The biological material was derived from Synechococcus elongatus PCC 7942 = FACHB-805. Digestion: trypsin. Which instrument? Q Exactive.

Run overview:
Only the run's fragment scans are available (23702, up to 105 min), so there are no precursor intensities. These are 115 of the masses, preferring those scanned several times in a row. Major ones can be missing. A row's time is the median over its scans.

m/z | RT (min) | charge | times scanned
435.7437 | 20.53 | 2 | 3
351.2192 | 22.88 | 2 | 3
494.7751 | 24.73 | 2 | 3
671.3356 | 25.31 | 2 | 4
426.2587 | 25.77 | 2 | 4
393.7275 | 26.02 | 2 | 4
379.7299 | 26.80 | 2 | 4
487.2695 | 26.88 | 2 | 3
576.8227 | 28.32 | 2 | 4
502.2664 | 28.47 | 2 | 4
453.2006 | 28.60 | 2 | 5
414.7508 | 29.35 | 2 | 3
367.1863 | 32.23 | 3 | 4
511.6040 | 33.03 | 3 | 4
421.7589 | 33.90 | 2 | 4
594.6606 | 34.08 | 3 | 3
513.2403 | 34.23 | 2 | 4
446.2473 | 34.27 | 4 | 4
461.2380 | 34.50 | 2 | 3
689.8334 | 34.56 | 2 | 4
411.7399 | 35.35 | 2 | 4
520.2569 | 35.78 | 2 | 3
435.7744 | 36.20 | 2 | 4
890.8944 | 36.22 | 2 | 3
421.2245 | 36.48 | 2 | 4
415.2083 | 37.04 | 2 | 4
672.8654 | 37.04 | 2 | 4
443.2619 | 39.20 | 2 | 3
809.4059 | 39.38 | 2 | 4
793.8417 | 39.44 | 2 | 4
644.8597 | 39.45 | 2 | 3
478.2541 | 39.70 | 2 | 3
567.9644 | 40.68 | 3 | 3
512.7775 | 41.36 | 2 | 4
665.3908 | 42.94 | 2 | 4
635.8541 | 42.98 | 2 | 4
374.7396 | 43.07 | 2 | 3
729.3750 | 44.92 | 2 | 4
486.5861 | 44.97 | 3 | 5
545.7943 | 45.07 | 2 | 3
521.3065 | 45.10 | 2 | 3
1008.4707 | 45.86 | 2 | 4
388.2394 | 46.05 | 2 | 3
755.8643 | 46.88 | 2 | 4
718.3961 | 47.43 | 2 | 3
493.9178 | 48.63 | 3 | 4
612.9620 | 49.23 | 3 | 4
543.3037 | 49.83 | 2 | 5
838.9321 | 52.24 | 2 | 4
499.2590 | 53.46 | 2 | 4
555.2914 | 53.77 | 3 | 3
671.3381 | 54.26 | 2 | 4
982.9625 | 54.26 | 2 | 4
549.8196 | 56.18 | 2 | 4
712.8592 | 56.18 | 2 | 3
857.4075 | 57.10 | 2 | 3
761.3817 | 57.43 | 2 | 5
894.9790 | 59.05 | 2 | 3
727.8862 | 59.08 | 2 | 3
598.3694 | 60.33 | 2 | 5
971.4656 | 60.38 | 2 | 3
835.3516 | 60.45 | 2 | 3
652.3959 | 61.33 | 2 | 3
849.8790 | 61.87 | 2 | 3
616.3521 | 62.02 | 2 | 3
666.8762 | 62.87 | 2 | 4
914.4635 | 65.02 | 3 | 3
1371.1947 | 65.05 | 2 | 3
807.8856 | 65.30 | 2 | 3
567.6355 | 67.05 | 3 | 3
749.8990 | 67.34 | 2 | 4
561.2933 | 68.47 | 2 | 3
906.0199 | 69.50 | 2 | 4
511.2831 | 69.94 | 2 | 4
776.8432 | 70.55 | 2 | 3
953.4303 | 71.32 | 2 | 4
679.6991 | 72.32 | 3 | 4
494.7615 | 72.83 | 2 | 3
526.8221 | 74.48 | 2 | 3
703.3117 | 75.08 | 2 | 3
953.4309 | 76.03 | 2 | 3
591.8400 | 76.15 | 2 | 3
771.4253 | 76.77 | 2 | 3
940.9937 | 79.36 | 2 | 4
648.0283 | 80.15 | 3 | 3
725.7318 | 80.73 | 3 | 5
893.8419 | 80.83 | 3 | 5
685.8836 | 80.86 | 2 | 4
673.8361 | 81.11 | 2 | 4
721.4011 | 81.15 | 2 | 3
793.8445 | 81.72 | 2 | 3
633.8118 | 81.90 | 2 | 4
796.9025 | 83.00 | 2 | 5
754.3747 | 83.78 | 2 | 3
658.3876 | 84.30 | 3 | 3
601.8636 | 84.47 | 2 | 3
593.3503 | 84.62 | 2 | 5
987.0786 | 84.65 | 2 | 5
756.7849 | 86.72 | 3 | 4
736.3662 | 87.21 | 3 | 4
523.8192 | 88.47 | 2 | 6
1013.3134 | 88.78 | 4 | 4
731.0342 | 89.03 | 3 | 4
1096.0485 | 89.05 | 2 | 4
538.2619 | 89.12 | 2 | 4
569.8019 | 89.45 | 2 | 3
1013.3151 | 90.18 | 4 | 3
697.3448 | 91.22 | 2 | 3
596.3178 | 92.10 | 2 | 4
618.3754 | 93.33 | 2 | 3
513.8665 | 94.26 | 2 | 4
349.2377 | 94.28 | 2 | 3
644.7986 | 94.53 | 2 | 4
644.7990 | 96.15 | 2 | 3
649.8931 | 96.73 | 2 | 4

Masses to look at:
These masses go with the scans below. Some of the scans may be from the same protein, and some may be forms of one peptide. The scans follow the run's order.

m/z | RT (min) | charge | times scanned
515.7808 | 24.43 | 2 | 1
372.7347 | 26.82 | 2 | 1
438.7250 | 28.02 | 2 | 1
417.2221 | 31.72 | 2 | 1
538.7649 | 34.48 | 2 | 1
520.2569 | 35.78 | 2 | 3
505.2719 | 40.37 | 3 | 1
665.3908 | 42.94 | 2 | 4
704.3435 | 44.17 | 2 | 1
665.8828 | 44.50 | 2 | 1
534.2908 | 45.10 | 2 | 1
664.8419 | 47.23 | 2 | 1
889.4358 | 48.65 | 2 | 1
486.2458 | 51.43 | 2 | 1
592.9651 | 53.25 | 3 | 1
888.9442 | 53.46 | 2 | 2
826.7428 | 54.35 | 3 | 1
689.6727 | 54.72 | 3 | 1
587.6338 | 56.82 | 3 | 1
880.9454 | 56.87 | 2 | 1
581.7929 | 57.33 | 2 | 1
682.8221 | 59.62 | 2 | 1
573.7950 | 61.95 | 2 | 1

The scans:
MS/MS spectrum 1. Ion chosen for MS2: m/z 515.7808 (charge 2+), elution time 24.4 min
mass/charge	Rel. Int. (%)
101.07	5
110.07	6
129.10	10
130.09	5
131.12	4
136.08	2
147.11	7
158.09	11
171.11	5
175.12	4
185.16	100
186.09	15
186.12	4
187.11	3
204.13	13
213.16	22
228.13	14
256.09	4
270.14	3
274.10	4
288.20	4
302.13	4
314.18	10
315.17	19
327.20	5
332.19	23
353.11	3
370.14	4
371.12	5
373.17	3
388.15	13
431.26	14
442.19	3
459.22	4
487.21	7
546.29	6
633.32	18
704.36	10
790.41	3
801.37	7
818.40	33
Explained peaks:
m/z 101.07: immonium Q
m/z 129.10: y1-H2O
m/z 130.09: y1-NH3
m/z 147.11: y1
m/z 158.09: int(NA-CO)
m/z 185.16: a2
m/z 186.09: int(NA)
m/z 186.12: y2-H2O
m/z 187.11: y2-NH3
m/z 204.13: y2
m/z 213.16: b2
m/z 228.13: int(IN)
m/z 256.09: int(ASD-H2O)
m/z 274.10: int(ASD)
m/z 302.13: int(SDV)
m/z 314.18: y3-H2O
m/z 315.17: y3-NH3
m/z 327.20: b3
m/z 332.19: y3
m/z 373.17: int(ASDV)
m/z 388.15: int(NASD)
m/z 431.26: y4
m/z 546.29: y5
m/z 633.32: y6
m/z 704.36: y7
m/z 801.37: y8-NH3
m/z 818.40: y8
ID: VINASDVQGK
Assignment confidence: firm
Protein: Allophycocyanin beta chain (apcB, P06113)

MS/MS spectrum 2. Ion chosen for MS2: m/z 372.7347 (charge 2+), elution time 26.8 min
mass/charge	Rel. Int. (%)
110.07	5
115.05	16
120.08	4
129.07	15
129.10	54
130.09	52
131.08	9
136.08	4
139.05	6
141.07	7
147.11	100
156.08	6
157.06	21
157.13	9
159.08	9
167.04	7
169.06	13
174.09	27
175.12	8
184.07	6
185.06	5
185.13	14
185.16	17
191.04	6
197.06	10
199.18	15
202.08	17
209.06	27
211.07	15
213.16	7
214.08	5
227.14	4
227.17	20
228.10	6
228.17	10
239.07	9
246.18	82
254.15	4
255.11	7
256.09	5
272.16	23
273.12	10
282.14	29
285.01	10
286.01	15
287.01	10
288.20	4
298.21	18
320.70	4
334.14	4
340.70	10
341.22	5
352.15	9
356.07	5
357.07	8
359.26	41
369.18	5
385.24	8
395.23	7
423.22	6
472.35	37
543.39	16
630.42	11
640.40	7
Explained peaks:
m/z 129.10: y1-H2O
m/z 130.09: y1-NH3
m/z 131.08: int(SA-CO)
m/z 141.07: int(SA-H2O)
m/z 147.11: y1
m/z 157.13: int(AL-CO)
m/z 159.08: int(SA)
m/z 174.09: a2
m/z 184.07: b2-H2O
m/z 185.06: b2-NH3
m/z 185.13: int(AL)
m/z 185.16: int(IV-CO)
m/z 199.18: int(LI-CO)
m/z 202.08: b2
m/z 213.16: int(IV)
m/z 227.17: int(LI)
m/z 228.17: y2-H2O
m/z 246.18: y2
m/z 254.15: int(SAL-H2O)
m/z 255.11: b3-H2O
m/z 256.09: b3-NH3
m/z 272.16: int(SAL)
m/z 273.12: b3
m/z 298.21: int(ALI)
m/z 359.26: y3
m/z 369.18: b4-NH3
m/z 385.24: int(SALI)
m/z 472.35: y4
m/z 543.39: y5
m/z 630.42: y6
ID: NSALIVK
Assignment confidence: firm
Protein: Allophycocyanin beta chain (apcB, P06113)

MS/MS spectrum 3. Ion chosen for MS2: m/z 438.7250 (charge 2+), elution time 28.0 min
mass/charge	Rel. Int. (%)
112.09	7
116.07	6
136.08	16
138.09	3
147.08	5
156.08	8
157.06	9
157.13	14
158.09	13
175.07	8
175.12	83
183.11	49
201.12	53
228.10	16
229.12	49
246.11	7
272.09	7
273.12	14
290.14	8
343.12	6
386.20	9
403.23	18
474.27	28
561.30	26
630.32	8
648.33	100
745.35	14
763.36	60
Explained peaks:
m/z 112.09: immonium R-NH3
m/z 147.08: int(SS-CO)
m/z 157.06: int(SS-H2O)
m/z 158.09: y1-NH3
m/z 175.07: int(SS)
m/z 175.12: y1
m/z 201.12: a2
m/z 228.10: int(SSA-H2O)
m/z 229.12: b2
m/z 246.11: int(SSA)
m/z 273.12: y2-NH3
m/z 290.14: y2
m/z 386.20: y3-NH3
m/z 403.23: y3
m/z 474.27: y4
m/z 561.30: y5
m/z 630.32: y6-H2O
m/z 648.33: y6
m/z 745.35: y7-H2O
m/z 763.36: y7
ID: LDSSALDR
Assignment confidence: firm
Protein: Allophycocyanin beta chain (apcB, P06113)

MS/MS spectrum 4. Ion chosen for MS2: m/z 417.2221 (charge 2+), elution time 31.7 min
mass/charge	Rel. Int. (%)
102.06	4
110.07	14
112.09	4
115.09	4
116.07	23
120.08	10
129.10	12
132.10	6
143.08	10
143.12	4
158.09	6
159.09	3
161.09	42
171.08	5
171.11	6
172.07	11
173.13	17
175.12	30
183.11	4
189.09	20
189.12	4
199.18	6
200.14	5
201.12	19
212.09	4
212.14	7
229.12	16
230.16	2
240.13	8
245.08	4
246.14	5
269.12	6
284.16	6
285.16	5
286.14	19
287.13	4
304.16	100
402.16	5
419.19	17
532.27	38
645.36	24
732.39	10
Explained peaks:
m/z 102.06: immonium E
m/z 112.09: immonium R-NH3
m/z 158.09: y1-NH3
m/z 161.09: a2
m/z 171.08: b2-H2O
m/z 173.13: int(SI-CO)
m/z 175.12: y1
m/z 183.11: int(SI-H2O)
m/z 189.09: b2
m/z 201.12: int(SI)
m/z 229.12: int(LD)
m/z 245.08: int(DE)
m/z 284.16: b3-H2O
m/z 287.13: y2-NH3
m/z 304.16: y2
m/z 402.16: y3-NH3
m/z 419.19: y3
m/z 532.27: y4
m/z 645.36: y5
m/z 732.39: y6
ID: TSILDER
Assignment confidence: firm
Protein: Allophycocyanin beta chain (apcB, P06113)

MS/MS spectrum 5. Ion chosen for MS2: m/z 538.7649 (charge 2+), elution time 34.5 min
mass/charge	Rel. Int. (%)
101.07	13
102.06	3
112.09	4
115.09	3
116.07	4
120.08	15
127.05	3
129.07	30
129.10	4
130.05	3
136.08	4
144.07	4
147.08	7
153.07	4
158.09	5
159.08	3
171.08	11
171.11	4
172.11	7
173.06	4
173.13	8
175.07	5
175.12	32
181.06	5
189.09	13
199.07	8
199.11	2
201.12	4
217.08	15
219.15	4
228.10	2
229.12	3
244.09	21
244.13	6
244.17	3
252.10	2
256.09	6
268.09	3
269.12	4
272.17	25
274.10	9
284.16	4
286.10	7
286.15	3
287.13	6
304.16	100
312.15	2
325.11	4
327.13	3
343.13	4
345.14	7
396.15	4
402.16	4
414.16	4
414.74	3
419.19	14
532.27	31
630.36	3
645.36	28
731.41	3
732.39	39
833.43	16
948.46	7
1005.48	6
Relative to scan 4, the neutral mass is about 243.09 Da heavier. The peaks in common include scan 4's y1, y2, y3, y4, y5 and y6.
Explained peaks:
m/z 101.07: a2
m/z 102.06: immonium E
m/z 112.09: immonium R-NH3
m/z 129.07: b2
m/z 158.09: y1-NH3
m/z 171.08: int(TS-H2O)
m/z 173.06: int(GD)
m/z 173.13: int(SI-CO)
m/z 175.12: y1
m/z 189.09: int(TS)
m/z 199.07: int(DT-H2O)
m/z 201.12: int(SI)
m/z 217.08: int(DT)
m/z 229.12: int(LD)
m/z 244.09: b3
m/z 256.09: int(GDT-H2O)
m/z 274.10: int(GDT)
m/z 286.15: y2-H2O
m/z 287.13: y2-NH3
m/z 304.16: y2
m/z 327.13: b4-H2O
m/z 345.14: b4
m/z 402.16: y3-NH3
m/z 414.16: b5-H2O
m/z 419.19: y3
m/z 532.27: y4
m/z 645.36: y5
m/z 732.39: y6
m/z 833.43: y7
m/z 948.46: y8
m/z 1005.48: y9
ID: AGDTSILDER
Assignment confidence: firm
Protein: Allophycocyanin beta chain (apcB, P06113)

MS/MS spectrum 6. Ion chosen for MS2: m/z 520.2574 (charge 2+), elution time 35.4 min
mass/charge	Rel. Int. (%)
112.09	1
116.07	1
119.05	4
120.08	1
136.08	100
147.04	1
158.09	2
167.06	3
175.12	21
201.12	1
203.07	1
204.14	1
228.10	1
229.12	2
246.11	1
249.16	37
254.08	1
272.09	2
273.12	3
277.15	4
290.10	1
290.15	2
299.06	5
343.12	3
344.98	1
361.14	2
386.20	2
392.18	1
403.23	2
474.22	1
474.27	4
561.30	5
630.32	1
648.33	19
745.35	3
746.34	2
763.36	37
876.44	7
Against scan 3, this peptide measures about 163.06 Da heavier. Shared peaks include scan 3's y1, y2, y3, y4, y5, y6 and y7. Moved by the same mass: scan 3's b2 to 392.18 (b3 here).
Explained peaks:
m/z 112.09: immonium R-NH3
m/z 136.08: immonium Y
m/z 158.09: y1-NH3
m/z 175.12: y1
m/z 201.12: int(LD-CO)
m/z 203.07: int(DS)
m/z 228.10: int(SSA-H2O)
m/z 229.12: int(LD)
m/z 246.11: int(SSA)
m/z 249.16: a2
m/z 272.09: int(DSS-H2O)
m/z 273.12: y2-NH3
m/z 277.15: b2
m/z 290.10: int(DSS)
m/z 290.15: y2
m/z 361.14: int(DSSA)
m/z 386.20: y3-NH3
m/z 392.18: b3
m/z 403.23: y3
m/z 474.27: y4
m/z 561.30: y5
m/z 630.32: y6-H2O
m/z 648.33: y6
m/z 745.35: y7-H2O
m/z 763.36: y7
m/z 876.44: y8
ID: YLDSSALDR
Assignment confidence: firm
Protein: Allophycocyanin beta chain (apcB, P06113)

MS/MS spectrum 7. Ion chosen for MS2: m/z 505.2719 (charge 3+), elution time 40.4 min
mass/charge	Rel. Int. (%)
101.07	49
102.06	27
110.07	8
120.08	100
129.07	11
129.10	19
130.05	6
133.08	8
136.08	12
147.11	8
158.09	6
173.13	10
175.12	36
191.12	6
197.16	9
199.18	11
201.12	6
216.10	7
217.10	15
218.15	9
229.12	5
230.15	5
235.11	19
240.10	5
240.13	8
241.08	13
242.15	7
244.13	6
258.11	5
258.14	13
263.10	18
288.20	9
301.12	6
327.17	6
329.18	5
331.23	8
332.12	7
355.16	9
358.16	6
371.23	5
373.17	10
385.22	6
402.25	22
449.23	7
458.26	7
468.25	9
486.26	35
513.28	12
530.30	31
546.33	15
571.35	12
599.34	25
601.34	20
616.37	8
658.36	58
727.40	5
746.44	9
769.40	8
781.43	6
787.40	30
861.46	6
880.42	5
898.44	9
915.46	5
Explained peaks:
m/z 101.07: immonium Q
m/z 102.06: immonium E
m/z 129.07: int(GA)
m/z 158.09: y1-NH3
m/z 175.12: y1
m/z 201.12: int(DL-CO)
m/z 229.12: int(DL)
m/z 230.15: a2
m/z 240.10: int(QE-H2O)
m/z 240.13: b2-H2O
m/z 242.15: int(LQ)
m/z 258.11: int(QE)
m/z 258.14: b2
m/z 288.20: y2
m/z 355.16: b3-H2O
m/z 358.16: int(EDL)
m/z 373.17: b3
m/z 385.22: y3-NH3
m/z 402.25: y3
m/z 449.23: y8-H2O^2+
m/z 458.26: a4
m/z 468.25: b4-H2O
m/z 486.26: b4
m/z 513.28: y4-NH3
m/z 530.30: y4
m/z 571.35: a5
m/z 599.34: b5
m/z 601.34: y5
m/z 658.36: y6
m/z 727.40: b6
m/z 769.40: y7-H2O
m/z 787.40: y7
m/z 898.44: y8-NH3
m/z 915.46: y8
ID: KEDLLQEGAQNLR
Assignment confidence: firm
Protein: DUF1816 domain-containing protein (Synpcc7942_2118, Q31LC1)

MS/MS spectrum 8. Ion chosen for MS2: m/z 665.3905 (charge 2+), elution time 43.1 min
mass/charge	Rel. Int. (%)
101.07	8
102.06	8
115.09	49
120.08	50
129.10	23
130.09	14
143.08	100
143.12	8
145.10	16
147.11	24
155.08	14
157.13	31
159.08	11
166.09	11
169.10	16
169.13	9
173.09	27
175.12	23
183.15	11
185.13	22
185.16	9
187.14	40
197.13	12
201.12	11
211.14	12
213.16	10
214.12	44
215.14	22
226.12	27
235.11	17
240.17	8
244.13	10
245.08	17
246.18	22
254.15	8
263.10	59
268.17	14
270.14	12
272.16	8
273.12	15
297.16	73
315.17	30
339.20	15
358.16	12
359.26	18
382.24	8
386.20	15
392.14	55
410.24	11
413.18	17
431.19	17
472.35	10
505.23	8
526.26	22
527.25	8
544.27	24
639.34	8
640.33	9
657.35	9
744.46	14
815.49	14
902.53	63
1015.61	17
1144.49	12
Against scan 2, this peptide measures about 585.31 Da heavier. The peaks in common include scan 2's y1, y2, y3 and y4.
Explained peaks:
m/z 115.09: a2
m/z 129.10: y1-H2O
m/z 130.09: y1-NH3
m/z 143.08: b2
m/z 147.11: y1
m/z 214.12: b3
m/z 226.12: int(AAT-H2O)
m/z 244.13: int(AAT)
m/z 246.18: y2
m/z 254.15: int(ISA-H2O)
m/z 272.16: int(ISA)
m/z 273.12: int(SAN)
m/z 297.16: b4-H2O
m/z 315.17: b4
m/z 359.26: y3
m/z 386.20: int(ISAN)
m/z 410.24: b5-H2O
m/z 472.35: y4
m/z 744.46: y7
m/z 815.49: y8
m/z 902.53: y9
m/z 1015.61: y10
ID: AAATISANSALIVK
Assignment confidence: firm
Protein: Allophycocyanin beta chain (apcB, P06113)

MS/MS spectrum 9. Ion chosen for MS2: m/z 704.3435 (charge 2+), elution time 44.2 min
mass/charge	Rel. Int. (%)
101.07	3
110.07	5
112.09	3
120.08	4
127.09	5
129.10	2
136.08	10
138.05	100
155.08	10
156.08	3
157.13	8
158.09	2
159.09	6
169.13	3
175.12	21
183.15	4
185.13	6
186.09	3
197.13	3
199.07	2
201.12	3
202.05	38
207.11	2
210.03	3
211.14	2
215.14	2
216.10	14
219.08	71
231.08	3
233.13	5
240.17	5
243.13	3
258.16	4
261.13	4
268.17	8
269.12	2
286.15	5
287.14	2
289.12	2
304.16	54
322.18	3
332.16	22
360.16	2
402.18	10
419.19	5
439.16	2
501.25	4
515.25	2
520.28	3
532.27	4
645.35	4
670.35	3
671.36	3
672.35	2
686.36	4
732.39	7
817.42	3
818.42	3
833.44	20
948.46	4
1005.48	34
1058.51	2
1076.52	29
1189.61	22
Against scan 5, this peptide measures about 331.16 Da heavier. Shared peaks include scan 5's y2, y3, y4, y5, y6, y7, y8 and y9.
Explained peaks:
m/z 112.09: immonium R-NH3
m/z 155.08: b2-CH4SO
m/z 157.13: int(LA-CO)
m/z 158.09: y1-NH3
m/z 175.12: y1
m/z 185.13: int(LA)
m/z 201.12: int(SI)
m/z 219.08: b2
m/z 233.13: int(M[Oxidation]L-CO)
m/z 261.13: int(M[Oxidation]L)
m/z 268.17: b3-CH4SO
m/z 287.14: y2-NH3
m/z 304.16: y2
m/z 332.16: b3
m/z 419.19: y3
m/z 515.25: y4-NH3
m/z 532.27: y4
m/z 645.35: y5
m/z 672.35: precursor-CH4SO^2+
m/z 732.39: y6
m/z 833.44: y7
m/z 948.46: y8
m/z 1005.48: y9
m/z 1058.51: y10-H2O
m/z 1076.52: y10
m/z 1189.61: y11
ID: AM[Oxidation]LAGDTSILDER
Assignment confidence: firm
Protein: Allophycocyanin beta chain (apcB, P06113)

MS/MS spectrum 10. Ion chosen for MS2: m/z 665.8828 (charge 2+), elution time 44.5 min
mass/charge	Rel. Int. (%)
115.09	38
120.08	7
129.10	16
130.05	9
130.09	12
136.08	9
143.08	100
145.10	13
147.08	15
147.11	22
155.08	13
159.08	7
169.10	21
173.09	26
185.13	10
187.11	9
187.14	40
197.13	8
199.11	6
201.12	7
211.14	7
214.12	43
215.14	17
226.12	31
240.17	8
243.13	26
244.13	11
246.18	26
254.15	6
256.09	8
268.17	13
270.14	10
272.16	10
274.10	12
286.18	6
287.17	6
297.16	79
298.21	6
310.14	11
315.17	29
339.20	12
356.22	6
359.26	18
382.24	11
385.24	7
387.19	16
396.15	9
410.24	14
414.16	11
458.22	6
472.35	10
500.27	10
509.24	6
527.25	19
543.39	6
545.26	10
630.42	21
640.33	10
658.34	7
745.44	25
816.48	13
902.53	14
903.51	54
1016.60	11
Compared with scan 8, the neutral mass is about 0.98 Da heavier. The peaks in common include scan 8's b2, b3, b4, y1, y2, y3 and y4. Shifted by that mass: that scan's y7 to 745.44, y8 to 816.48, y9 to 903.51, y10 to 1016.60.
Explained peaks:
m/z 115.09: a2
m/z 129.10: y1-H2O
m/z 130.09: y1-NH3
m/z 143.08: b2
m/z 145.10: int(AT-CO)
m/z 147.11: y1
m/z 155.08: int(AT-H2O)
m/z 159.08: int(SA)
m/z 173.09: int(AT)
m/z 185.13: int(AL)
m/z 187.14: int(TI-CO)
m/z 197.13: int(TI-H2O)
m/z 201.12: int(IS)
m/z 214.12: b3
m/z 215.14: int(TI)
m/z 226.12: int(AAT-H2O)
m/z 244.13: int(AAT)
m/z 246.18: y2
m/z 254.15: int(ISA-H2O)
m/z 256.09: int(SAN[Deamidated]-H2O)
m/z 268.17: int(ATI-H2O)
m/z 272.16: int(ISA)
m/z 274.10: int(SAN[Deamidated])
m/z 286.18: int(ATI)
m/z 287.17: a4
m/z 297.16: b4-H2O
m/z 298.21: int(ALI)
m/z 315.17: b4
m/z 359.26: y3
m/z 385.24: int(SALI)
m/z 387.19: int(ISAN[Deamidated])
m/z 410.24: b5-H2O
m/z 472.35: y4
m/z 543.39: y5
m/z 630.42: y6
m/z 745.44: y7
m/z 816.48: y8
m/z 903.51: y9
m/z 1016.60: y10
ID: AAATISAN[Deamidated]SALIVK
Assignment confidence: firm
Protein: Allophycocyanin beta chain (apcB, P06113)

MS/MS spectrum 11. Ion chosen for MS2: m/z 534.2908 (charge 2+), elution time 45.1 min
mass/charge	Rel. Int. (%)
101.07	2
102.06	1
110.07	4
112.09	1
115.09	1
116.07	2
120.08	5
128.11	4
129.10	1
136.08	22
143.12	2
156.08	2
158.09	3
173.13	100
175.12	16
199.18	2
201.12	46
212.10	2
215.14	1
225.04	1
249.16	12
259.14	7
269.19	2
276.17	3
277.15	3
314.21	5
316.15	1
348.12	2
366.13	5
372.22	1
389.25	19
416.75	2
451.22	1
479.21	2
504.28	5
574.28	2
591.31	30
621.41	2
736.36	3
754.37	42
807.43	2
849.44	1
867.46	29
Explained peaks:
m/z 112.09: immonium R-NH3
m/z 136.08: immonium Y
m/z 158.09: y1-NH3
m/z 173.13: a2
m/z 175.12: y1
m/z 201.12: b2
m/z 215.14: int(IT)
m/z 249.16: int(LY-CO)
m/z 259.14: y2-NH3
m/z 276.17: y2
m/z 277.15: int(LY)
m/z 314.21: b3
m/z 316.15: int(SDI)
m/z 348.12: int(YSD-H2O)
m/z 366.13: int(YSD)
m/z 372.22: y3-NH3
m/z 389.25: y3
m/z 479.21: int(LYSD)
m/z 504.28: y4
m/z 574.28: y5-NH3
m/z 591.31: y5
m/z 736.36: y6-H2O
m/z 754.37: y6
m/z 849.44: y7-H2O
m/z 867.46: y7
ID: SLLYSDITR
Assignment confidence: firm
Protein: Allophycocyanin beta chain (apcB, P06113)

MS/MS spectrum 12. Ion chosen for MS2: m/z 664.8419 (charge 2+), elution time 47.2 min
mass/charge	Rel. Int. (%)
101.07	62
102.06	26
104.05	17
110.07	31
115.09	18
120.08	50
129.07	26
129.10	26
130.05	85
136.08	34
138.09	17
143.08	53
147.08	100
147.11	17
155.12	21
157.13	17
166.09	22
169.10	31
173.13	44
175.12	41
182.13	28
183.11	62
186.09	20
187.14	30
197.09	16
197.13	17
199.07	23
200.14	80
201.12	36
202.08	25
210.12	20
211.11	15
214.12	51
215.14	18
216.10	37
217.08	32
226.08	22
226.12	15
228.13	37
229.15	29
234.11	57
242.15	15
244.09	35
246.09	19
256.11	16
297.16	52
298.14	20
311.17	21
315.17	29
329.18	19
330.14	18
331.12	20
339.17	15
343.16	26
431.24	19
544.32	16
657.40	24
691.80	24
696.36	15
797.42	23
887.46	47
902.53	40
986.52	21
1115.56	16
Explained peaks:
m/z 101.07: immonium Q
m/z 102.06: immonium E
m/z 175.12: y1
m/z 197.09: b2-NH3
m/z 214.12: b2
m/z 315.17: a3
m/z 343.16: b3
m/z 431.24: y3
m/z 544.32: y4
m/z 657.40: y5
m/z 887.46: y7
m/z 986.52: y8
ID: VNEVDDLLQQR
Assignment confidence: good
Protein: Lipoprotein (Synpcc7942_1395, Q31NE4)

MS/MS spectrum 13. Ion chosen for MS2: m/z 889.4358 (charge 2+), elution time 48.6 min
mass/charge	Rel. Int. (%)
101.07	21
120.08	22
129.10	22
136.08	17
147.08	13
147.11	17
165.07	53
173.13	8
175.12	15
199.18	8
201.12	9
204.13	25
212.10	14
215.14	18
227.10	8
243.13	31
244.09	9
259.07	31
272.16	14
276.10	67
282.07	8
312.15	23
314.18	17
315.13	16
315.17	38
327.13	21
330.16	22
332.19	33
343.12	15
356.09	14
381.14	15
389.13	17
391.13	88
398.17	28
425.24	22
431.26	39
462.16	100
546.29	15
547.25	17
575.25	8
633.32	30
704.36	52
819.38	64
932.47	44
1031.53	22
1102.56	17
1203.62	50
Relative to scan 1, the neutral mass is about 747.31 Da heavier. Recurring here: scan 1's y1, y2, y3, y4, y5, y6 and y7.
Explained peaks:
m/z 101.07: immonium Q
m/z 129.10: y1-H2O
m/z 147.11: y1
m/z 204.13: y2
m/z 212.10: b2-CH4SO
m/z 215.14: int(IT)
m/z 244.09: int(QD)
m/z 259.07: b2-NH3
m/z 272.16: int(TAV)
m/z 276.10: b2
m/z 314.18: y3-H2O
m/z 315.13: int(QDA)
m/z 315.17: y3-NH3
m/z 327.13: b3-CH4SO
m/z 332.19: y3
m/z 389.13: int(N[Deamidated]ASD)
m/z 391.13: b3
m/z 398.17: b4-CH4SO
m/z 431.26: y4
m/z 462.16: b4
m/z 546.29: y5
m/z 547.25: a5
m/z 575.25: b5
m/z 633.32: y6
m/z 704.36: y7
m/z 819.38: y8
m/z 932.47: y9
m/z 1031.53: y10
m/z 1102.56: y11
m/z 1203.62: y12
ID: M[Oxidation]QDAITAVIN[Deamidated]ASDVQGK
Assignment confidence: firm
Protein: Allophycocyanin beta chain (apcB, P06113)

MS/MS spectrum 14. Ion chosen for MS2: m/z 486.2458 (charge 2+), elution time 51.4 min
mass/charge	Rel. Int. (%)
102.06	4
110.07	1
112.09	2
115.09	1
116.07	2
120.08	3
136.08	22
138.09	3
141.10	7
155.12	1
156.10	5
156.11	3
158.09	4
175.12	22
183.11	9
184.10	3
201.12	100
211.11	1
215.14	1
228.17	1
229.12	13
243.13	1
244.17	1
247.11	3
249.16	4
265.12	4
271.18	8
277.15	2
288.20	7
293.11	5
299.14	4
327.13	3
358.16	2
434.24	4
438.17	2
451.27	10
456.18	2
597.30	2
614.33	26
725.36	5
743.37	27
Explained peaks:
m/z 102.06: immonium E
m/z 112.09: immonium R-NH3
m/z 136.08: immonium Y
m/z 158.09: y1-NH3
m/z 175.12: y1
m/z 201.12: a2
m/z 211.11: b2-H2O
m/z 215.14: int(LE-CO)
m/z 229.12: b2
m/z 243.13: int(LE)
m/z 249.16: int(YL-CO)
m/z 265.12: int(EY-CO)
m/z 271.18: y2-NH3
m/z 277.15: int(YL)
m/z 288.20: y2
m/z 293.11: int(EY)
m/z 299.14: int(YY-CO)
m/z 327.13: int(YY)
m/z 358.16: b3
m/z 434.24: y3-NH3
m/z 438.17: int(EYY-H2O)
m/z 451.27: y3
m/z 456.18: int(EYY)
m/z 597.30: y4-NH3
m/z 614.33: y4
m/z 725.36: y5-H2O
m/z 743.37: y5
ID: DLEYYLR
Assignment confidence: firm
Protein: Allophycocyanin beta chain (apcB, P06113)

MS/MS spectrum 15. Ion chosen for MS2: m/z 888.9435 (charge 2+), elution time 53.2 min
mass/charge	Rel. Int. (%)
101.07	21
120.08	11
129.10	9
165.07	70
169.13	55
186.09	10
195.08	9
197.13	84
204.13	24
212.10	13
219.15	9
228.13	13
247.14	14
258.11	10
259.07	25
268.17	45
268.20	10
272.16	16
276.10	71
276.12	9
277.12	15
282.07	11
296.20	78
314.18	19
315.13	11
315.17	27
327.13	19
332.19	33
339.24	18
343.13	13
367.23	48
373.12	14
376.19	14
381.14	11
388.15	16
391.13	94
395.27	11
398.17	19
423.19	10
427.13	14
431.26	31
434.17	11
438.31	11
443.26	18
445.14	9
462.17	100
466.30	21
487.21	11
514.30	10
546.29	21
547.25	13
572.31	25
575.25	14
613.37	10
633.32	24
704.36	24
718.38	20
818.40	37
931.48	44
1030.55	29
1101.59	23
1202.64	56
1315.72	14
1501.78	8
Against scan 13, the neutral mass is about 0.98 Da lighter. The peaks in common include scan 13's b4, b5, y2, y3, y4, y5, y6 and y7. Shifted by that mass: that scan's y8 to 818.40, y9 to 931.48, y10 to 1030.55, y11 to 1101.59, y12 to 1202.64.
Explained peaks:
m/z 101.07: immonium Q
m/z 129.10: y1-H2O
m/z 186.09: int(NA)
m/z 204.13: y2
m/z 212.10: b2-CH4SO
m/z 228.13: int(IN)
m/z 259.07: b2-NH3
m/z 272.16: int(TAV)
m/z 276.10: b2
m/z 314.18: y3-H2O
m/z 315.13: int(QDA)
m/z 315.17: y3-NH3
m/z 327.13: b3-CH4SO
m/z 332.19: y3
m/z 373.12: b3-H2O
m/z 388.15: int(NASD)
m/z 391.13: b3
m/z 398.17: b4-CH4SO
m/z 431.26: y4
m/z 434.17: a4
m/z 445.14: b4-NH3
m/z 462.17: b4
m/z 546.29: y5
m/z 547.25: a5
m/z 575.25: b5
m/z 633.32: y6
m/z 704.36: y7
m/z 818.40: y8
m/z 931.48: y9
m/z 1030.55: y10
m/z 1101.59: y11
m/z 1202.64: y12
m/z 1315.72: y13
m/z 1501.78: y15
ID: M[Oxidation]QDAITAVINASDVQGK
Assignment confidence: firm
Protein: Allophycocyanin beta chain (apcB, P06113)

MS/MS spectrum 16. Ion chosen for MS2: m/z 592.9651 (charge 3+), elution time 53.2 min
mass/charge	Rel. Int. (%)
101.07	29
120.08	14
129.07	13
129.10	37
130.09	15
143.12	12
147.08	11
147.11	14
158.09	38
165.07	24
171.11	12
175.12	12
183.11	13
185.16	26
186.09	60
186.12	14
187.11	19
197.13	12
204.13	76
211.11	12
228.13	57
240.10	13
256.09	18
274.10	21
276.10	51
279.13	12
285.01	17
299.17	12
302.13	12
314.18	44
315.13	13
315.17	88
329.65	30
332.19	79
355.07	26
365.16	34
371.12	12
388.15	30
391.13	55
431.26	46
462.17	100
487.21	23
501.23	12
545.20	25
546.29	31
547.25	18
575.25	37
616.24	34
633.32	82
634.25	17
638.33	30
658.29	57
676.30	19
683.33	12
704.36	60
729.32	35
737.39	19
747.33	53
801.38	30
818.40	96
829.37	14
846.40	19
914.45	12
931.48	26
Same neutral mass as scan 15, at another charge and at about the same time. Recurring here: that scan's y2, y3, y4, y5, y6, y7, y8 and y9.
Explained peaks:
m/z 101.07: immonium Q
m/z 129.10: y1-H2O
m/z 130.09: y1-NH3
m/z 143.12: int(AV-CO)
m/z 147.11: y1
m/z 158.09: int(NA-CO)
m/z 171.11: int(AV)
m/z 186.09: int(NA)
m/z 186.12: y2-H2O
m/z 187.11: y2-NH3
m/z 204.13: y2
m/z 228.13: int(IN)
m/z 256.09: int(ASD-H2O)
m/z 274.10: int(ASD)
m/z 276.10: b2
m/z 299.17: int(INA)
m/z 302.13: int(SDV)
m/z 314.18: y3-H2O
m/z 315.13: int(QDA)
m/z 315.17: y3-NH3
m/z 332.19: y3
m/z 388.15: int(NASD)
m/z 391.13: b3
m/z 431.26: y4
m/z 462.17: b4
m/z 546.29: y5
m/z 547.25: a5
m/z 575.25: b5
m/z 633.32: y6
m/z 658.29: b6-H2O
m/z 676.30: b6
m/z 683.33: b7-CH4SO
m/z 704.36: y7
m/z 729.32: b7-H2O
m/z 747.33: b7
m/z 801.38: y8-NH3
m/z 818.40: y8
m/z 829.37: b8-NH3
m/z 846.40: b8
m/z 914.45: y9-NH3
m/z 931.48: y9
ID: M[Oxidation]QDAITAVINASDVQGK
Assignment confidence: firm
Protein: Allophycocyanin beta chain (apcB, P06113)

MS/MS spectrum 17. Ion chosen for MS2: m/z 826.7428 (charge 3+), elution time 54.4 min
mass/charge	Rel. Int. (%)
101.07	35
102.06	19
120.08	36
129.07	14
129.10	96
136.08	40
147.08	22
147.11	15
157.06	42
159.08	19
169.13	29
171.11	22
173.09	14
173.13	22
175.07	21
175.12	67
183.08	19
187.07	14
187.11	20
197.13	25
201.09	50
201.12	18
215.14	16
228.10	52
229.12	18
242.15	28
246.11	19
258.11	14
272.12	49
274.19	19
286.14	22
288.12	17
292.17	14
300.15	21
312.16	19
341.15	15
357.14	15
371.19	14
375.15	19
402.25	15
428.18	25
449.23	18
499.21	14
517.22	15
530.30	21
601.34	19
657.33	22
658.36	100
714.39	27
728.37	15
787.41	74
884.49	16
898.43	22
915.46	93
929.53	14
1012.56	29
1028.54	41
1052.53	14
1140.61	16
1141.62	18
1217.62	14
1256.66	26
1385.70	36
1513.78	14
Against scan 7, this peptide measures about 964.41 Da heavier. Shared peaks include scan 7's y1, y3, y4, y5, y6, y7 and y8.
Explained peaks:
m/z 101.07: immonium Q
m/z 102.06: immonium E
m/z 129.07: int(GA)
m/z 136.08: immonium Y
m/z 147.08: a2
m/z 157.06: b2-H2O
m/z 159.08: int(SA)
m/z 171.11: int(AV)
m/z 173.09: int(AE-CO)
m/z 175.07: b2
m/z 175.12: y1
m/z 183.08: int(AE-H2O)
m/z 187.07: int(EG)
m/z 201.09: int(AE)
m/z 201.12: int(VE-CO)
m/z 228.10: b3-H2O
m/z 229.12: int(VE)
m/z 242.15: int(LQ)
m/z 246.11: b3
m/z 258.11: int(QE)
m/z 272.12: int(AEA)
m/z 286.14: int(VEG)
m/z 288.12: int(SAE)
m/z 292.17: int(YK)
m/z 300.15: int(AVE)
m/z 357.14: b4-H2O
m/z 371.19: int(LQE)
m/z 375.15: b4
m/z 402.25: y3
m/z 428.18: b5-H2O
m/z 449.23: y8-H2O^2+
m/z 499.21: b6-H2O
m/z 517.22: b6
m/z 530.30: y4
m/z 601.34: y5
m/z 658.36: y6
m/z 787.41: y7
m/z 898.43: y8-NH3
m/z 915.46: y8
m/z 1028.54: y9
m/z 1052.53: y19^2+
m/z 1141.62: y10
m/z 1256.66: y11
m/z 1385.70: y12
m/z 1513.78: y13
ID: SSAEAAVEGYKEDLLQEGAQNLR
Assignment confidence: firm
Protein: DUF1816 domain-containing protein (Synpcc7942_2118, Q31LC1)

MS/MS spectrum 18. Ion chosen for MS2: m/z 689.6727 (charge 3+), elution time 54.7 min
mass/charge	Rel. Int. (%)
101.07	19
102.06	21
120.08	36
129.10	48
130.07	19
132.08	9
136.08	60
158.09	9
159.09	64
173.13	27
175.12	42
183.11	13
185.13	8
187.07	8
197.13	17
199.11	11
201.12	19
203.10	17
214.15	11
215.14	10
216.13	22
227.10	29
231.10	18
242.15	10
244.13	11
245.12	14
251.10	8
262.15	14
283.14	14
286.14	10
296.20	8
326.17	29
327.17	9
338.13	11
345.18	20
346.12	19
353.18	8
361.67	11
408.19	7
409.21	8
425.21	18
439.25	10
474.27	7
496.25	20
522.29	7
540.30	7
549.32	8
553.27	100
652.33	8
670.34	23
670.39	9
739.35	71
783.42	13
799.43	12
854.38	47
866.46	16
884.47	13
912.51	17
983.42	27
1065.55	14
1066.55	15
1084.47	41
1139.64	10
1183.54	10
Explained peaks:
m/z 102.06: immonium E
m/z 136.08: immonium Y
m/z 158.09: y1-NH3
m/z 159.09: immonium W
m/z 173.13: int(TV-CO)
m/z 175.12: y1
m/z 183.11: int(TV-H2O)
m/z 197.13: int(LT-H2O)
m/z 199.11: b2-NH3
m/z 201.12: int(TV)
m/z 203.10: int(TE-CO)
m/z 215.14: int(LT)
m/z 216.13: b2
m/z 227.10: int(EP)
m/z 231.10: int(TE)
m/z 245.12: y2-NH3
m/z 251.10: int(YS)
m/z 262.15: y2
m/z 286.14: b5^2+
m/z 326.17: int(PEV)
m/z 327.17: b3-H2O
m/z 345.18: b3
m/z 346.12: int(TED)
m/z 361.67: y6-NH3^2+
m/z 408.19: y3-NH3
m/z 425.21: y3
m/z 439.25: int(PEVL)
m/z 496.25: y4
m/z 540.30: int(PEVLT)
m/z 553.27: y5
m/z 652.33: b6-H2O
m/z 670.34: b6
m/z 739.35: y6
m/z 783.42: b7
m/z 854.38: y7
m/z 866.46: b8-H2O
m/z 884.47: b8
m/z 983.42: y8
m/z 1084.47: y9
m/z 1183.54: y10
ID: SKEPEVLTVTEDWGAYSR
Assignment confidence: firm
Protein: DUF1816 domain-containing protein (Synpcc7942_2118, Q31LC1)

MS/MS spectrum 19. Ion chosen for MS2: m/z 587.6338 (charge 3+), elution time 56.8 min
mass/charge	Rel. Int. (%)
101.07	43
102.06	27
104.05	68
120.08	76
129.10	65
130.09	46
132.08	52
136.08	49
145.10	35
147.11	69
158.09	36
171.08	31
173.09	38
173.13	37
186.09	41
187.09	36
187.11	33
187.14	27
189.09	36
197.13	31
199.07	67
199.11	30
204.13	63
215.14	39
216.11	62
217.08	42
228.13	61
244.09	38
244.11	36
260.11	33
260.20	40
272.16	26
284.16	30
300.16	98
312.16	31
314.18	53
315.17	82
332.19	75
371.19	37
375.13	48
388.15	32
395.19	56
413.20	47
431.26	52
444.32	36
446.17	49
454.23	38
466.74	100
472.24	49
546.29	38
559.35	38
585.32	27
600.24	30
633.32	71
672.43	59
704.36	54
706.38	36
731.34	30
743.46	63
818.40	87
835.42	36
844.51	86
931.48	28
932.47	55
Compared with scan 15, this peptide measures about 15.99 Da lighter. Shared peaks include that scan's y2, y3, y4, y5, y6, y7, y8 and y9. Moved by the same mass: scan 15's b2 to 260.11, b3 to 375.13, b4 to 446.17.
Explained peaks:
m/z 101.07: immonium Q
m/z 104.05: immonium M
m/z 129.10: y1-H2O
m/z 130.09: y1-NH3
m/z 147.11: y1
m/z 187.11: y2-NH3
m/z 204.13: y2
m/z 260.11: b2
m/z 272.16: int(TAV)
m/z 300.16: int(DAI)
m/z 314.18: y3-H2O
m/z 315.17: y3-NH3
m/z 332.19: y3
m/z 375.13: b3
m/z 388.15: int(NASD)
m/z 431.26: y4
m/z 446.17: b4
m/z 546.29: y5
m/z 633.32: y6
m/z 704.36: y7
m/z 731.34: b7
m/z 818.40: y8
m/z 931.48: y9
ID: MQDAITAVINASDVQGK
Assignment confidence: firm
Protein: Allophycocyanin beta chain (apcB, P06113)

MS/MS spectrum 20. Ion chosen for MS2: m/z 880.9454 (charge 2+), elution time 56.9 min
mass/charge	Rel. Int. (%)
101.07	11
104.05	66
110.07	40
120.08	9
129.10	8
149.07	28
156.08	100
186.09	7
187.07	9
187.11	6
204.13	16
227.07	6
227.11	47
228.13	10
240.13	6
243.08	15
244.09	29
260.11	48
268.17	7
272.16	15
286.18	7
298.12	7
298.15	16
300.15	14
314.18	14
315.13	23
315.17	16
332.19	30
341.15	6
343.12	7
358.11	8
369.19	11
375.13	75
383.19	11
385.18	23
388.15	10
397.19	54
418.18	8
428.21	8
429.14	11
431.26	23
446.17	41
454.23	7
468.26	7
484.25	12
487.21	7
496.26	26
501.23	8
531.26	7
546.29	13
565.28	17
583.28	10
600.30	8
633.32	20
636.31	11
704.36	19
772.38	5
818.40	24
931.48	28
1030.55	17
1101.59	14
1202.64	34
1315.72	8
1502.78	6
The same neutral mass as scan 19, at another charge and at about the same time. Shared peaks include scan 19's y2, y3, y4, y5, y6, y7, y8 and y9.
Explained peaks:
m/z 101.07: immonium Q
m/z 104.05: immonium M
m/z 129.10: y1-H2O
m/z 186.09: int(NA)
m/z 187.07: int(DA)
m/z 187.11: y2-NH3
m/z 204.13: y2
m/z 228.13: int(IN)
m/z 243.08: b2-NH3
m/z 244.09: int(QD)
m/z 260.11: b2
m/z 268.17: int(AIT-H2O)
m/z 272.16: int(TAV)
m/z 286.18: int(AIT)
m/z 300.15: int(DAI)
m/z 314.18: y3-H2O
m/z 315.13: int(QDA)
m/z 315.17: y3-NH3
m/z 332.19: y3
m/z 358.11: b3-NH3
m/z 375.13: b3
m/z 388.15: int(NASD)
m/z 418.18: a4
m/z 428.21: int(QDAI)
m/z 429.14: b4-NH3
m/z 431.26: y4
m/z 446.17: b4
m/z 546.29: y5
m/z 633.32: y6
m/z 704.36: y7
m/z 818.40: y8
m/z 931.48: y9
m/z 1030.55: y10
m/z 1101.59: y11
m/z 1202.64: y12
m/z 1315.72: y13
ID: MQDAITAVINASDVQGK
Assignment confidence: firm
Protein: Allophycocyanin beta chain (apcB, P06113)

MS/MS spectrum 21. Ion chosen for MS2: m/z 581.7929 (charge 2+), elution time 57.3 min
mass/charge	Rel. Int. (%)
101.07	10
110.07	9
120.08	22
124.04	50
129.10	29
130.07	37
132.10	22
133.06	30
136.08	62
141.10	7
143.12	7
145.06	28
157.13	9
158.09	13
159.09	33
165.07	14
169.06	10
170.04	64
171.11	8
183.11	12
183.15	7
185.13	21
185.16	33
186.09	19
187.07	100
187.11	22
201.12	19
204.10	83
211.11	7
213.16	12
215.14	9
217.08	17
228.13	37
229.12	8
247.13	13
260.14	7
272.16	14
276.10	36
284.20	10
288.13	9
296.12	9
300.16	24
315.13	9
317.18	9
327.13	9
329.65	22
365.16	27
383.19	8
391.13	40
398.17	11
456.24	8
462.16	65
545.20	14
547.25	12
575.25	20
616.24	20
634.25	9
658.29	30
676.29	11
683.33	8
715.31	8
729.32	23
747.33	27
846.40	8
Against scan 15, this peptide measures about 614.30 Da lighter. The peaks in common include scan 15's b2, b3, b4 and b5. Moved by the same mass: scan 15's y8 to 204.10 (y2 here), y9 to 317.18 (y3 here).
Explained peaks:
m/z 101.07: immonium Q
m/z 186.09: y2-H2O
m/z 187.07: y2-NH3
m/z 204.10: y2
m/z 272.16: int(TAV)
m/z 276.10: b2
m/z 284.20: int(AVI)
m/z 300.16: y3-NH3
m/z 315.13: int(QDA)
m/z 317.18: y3
m/z 327.13: b3-CH4SO
m/z 391.13: b3
m/z 398.17: b4-CH4SO
m/z 462.16: b4
m/z 547.25: a5
m/z 575.25: b5
m/z 658.29: b6-H2O
m/z 676.29: b6
m/z 683.33: b7-CH4SO
m/z 729.32: b7-H2O
m/z 747.33: b7
m/z 846.40: b8
ID: M[Oxidation]QDAITAVINA
Assignment confidence: firm
Protein: Allophycocyanin beta chain (apcB, P06113)

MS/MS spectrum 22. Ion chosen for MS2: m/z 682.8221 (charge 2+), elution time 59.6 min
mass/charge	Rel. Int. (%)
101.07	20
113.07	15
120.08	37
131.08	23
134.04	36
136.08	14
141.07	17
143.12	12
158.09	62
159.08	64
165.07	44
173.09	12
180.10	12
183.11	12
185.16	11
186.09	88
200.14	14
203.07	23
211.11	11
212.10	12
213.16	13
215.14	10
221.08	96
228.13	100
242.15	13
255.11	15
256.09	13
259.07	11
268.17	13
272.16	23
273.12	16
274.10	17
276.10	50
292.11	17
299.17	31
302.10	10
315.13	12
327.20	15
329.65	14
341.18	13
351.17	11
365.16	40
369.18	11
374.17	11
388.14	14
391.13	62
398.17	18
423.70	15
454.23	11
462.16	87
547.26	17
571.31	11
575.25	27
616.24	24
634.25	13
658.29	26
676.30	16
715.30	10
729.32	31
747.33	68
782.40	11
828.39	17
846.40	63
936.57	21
Against scan 21, the neutral mass is about 202.06 Da heavier. Shared peaks include that scan's b2, b3, b4, b5, b6, b7 and b8.
Explained peaks:
m/z 101.07: immonium Q
m/z 134.04: y1
m/z 203.07: y2-H2O
m/z 212.10: b2-CH4SO
m/z 221.08: y2
m/z 255.11: int(NAS-H2O)
m/z 259.07: b2-NH3
m/z 272.16: int(TAV)
m/z 273.12: int(NAS)
m/z 274.10: y3-H2O
m/z 276.10: b2
m/z 292.11: y3
m/z 299.17: int(INA)
m/z 315.13: int(QDA)
m/z 327.20: int(VIN)
m/z 388.14: y4-H2O
m/z 391.13: b3
m/z 398.17: b4-CH4SO
m/z 462.16: b4
m/z 547.26: a5
m/z 575.25: b5
m/z 658.29: b6-H2O
m/z 676.30: b6
m/z 729.32: b7-H2O
m/z 747.33: b7
m/z 782.40: b8-CH4SO
m/z 828.39: b8-H2O
m/z 846.40: b8
ID: M[Oxidation]QDAITAVINASD
Assignment confidence: firm
Protein: Allophycocyanin beta chain (apcB, P06113)

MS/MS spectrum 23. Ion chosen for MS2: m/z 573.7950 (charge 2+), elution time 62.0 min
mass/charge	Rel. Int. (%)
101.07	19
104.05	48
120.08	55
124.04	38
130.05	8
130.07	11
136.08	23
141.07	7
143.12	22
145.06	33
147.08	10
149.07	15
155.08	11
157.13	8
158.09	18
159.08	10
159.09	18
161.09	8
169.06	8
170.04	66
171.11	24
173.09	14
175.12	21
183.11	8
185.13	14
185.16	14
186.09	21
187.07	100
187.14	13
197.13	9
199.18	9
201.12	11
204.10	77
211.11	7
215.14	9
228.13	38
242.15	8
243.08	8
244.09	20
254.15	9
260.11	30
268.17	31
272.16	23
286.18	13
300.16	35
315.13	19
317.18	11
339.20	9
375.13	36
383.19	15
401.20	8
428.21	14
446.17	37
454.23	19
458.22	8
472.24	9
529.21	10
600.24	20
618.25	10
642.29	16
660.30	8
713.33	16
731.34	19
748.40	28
Compared with scan 21, the neutral mass is about 16.00 Da lighter. Recurring here: that scan's y2 and y3. Moved by the same mass: scan 21's b2 to 260.11, b3 to 375.13, b4 to 446.17, b6 to 660.30, b7 to 731.34.
Explained peaks:
m/z 101.07: immonium Q
m/z 104.05: immonium M
m/z 186.09: y2-H2O
m/z 187.07: y2-NH3
m/z 204.10: y2
m/z 243.08: b2-NH3
m/z 254.15: int(TAV-H2O)
m/z 260.11: b2
m/z 268.17: int(AIT-H2O)
m/z 272.16: int(TAV)
m/z 286.18: int(AIT)
m/z 300.16: y3-NH3
m/z 315.13: int(QDA)
m/z 317.18: y3
m/z 375.13: b3
m/z 401.20: int(DAIT)
m/z 428.21: int(QDAI)
m/z 446.17: b4
m/z 642.29: b6-H2O
m/z 660.30: b6
m/z 713.33: b7-H2O
m/z 731.34: b7
ID: MQDAITAVINA
Assignment confidence: firm
Protein: Allophycocyanin beta chain (apcB, P06113)

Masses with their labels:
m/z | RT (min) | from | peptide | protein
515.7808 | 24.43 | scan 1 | VINASDVQGK | apcB
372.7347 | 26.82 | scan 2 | NSALIVK | apcB
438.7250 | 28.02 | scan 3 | LDSSALDR | apcB
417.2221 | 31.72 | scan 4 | TSILDER | apcB
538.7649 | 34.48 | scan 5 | AGDTSILDER | apcB
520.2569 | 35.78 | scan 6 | YLDSSALDR | apcB
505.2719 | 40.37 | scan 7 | KEDLLQEGAQNLR | DUF1816 domain-containing protein (Q31LC1)
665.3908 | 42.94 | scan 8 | AAATISANSALIVK | apcB
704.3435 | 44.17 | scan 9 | AM[Oxidation]LAGDTSILDER | apcB
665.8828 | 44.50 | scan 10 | AAATISAN[Deamidated]SALIVK | apcB
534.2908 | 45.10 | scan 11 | SLLYSDITR | apcB
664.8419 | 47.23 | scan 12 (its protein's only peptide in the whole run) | VNEVDDLLQQR | Lipoprotein (Q31NE4) (rests on one peptide)
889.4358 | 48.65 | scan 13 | M[Oxidation]QDAITAVIN[Deamidated]ASDVQGK | apcB
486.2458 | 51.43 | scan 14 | DLEYYLR | apcB
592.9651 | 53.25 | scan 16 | M[Oxidation]QDAITAVINASDVQGK | apcB
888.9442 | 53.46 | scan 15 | M[Oxidation]QDAITAVINASDVQGK | apcB
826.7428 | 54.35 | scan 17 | SSAEAAVEGYKEDLLQEGAQNLR | DUF1816 domain-containing protein (Q31LC1)
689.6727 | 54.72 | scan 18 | SKEPEVLTVTEDWGAYSR | DUF1816 domain-containing protein (Q31LC1)
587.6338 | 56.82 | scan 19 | MQDAITAVINASDVQGK | apcB
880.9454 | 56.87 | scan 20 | MQDAITAVINASDVQGK | apcB
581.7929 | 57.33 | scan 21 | M[Oxidation]QDAITAVINA | apcB
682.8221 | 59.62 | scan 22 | M[Oxidation]QDAITAVINASD | apcB
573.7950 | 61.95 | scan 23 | MQDAITAVINA | apcB

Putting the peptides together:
- Scans 1, 2, 3, 4, 5, 6, 8, 9, 10, 11, 13, 14, 15, 16, 19, 20, 21, 22 and 23: 13 peptides of Allophycocyanin beta chain (apcB, P06113). These scans cover residues 1-26, 40-53, 59-67, 84-90 and 95-107 of its 161 residues.
- Scans 7, 17 and 18: 3 peptides of DUF1816 domain-containing protein (Synpcc7942_2118, Q31LC1). These scans cover residues 38-60 and 66-83 of its 95 residues.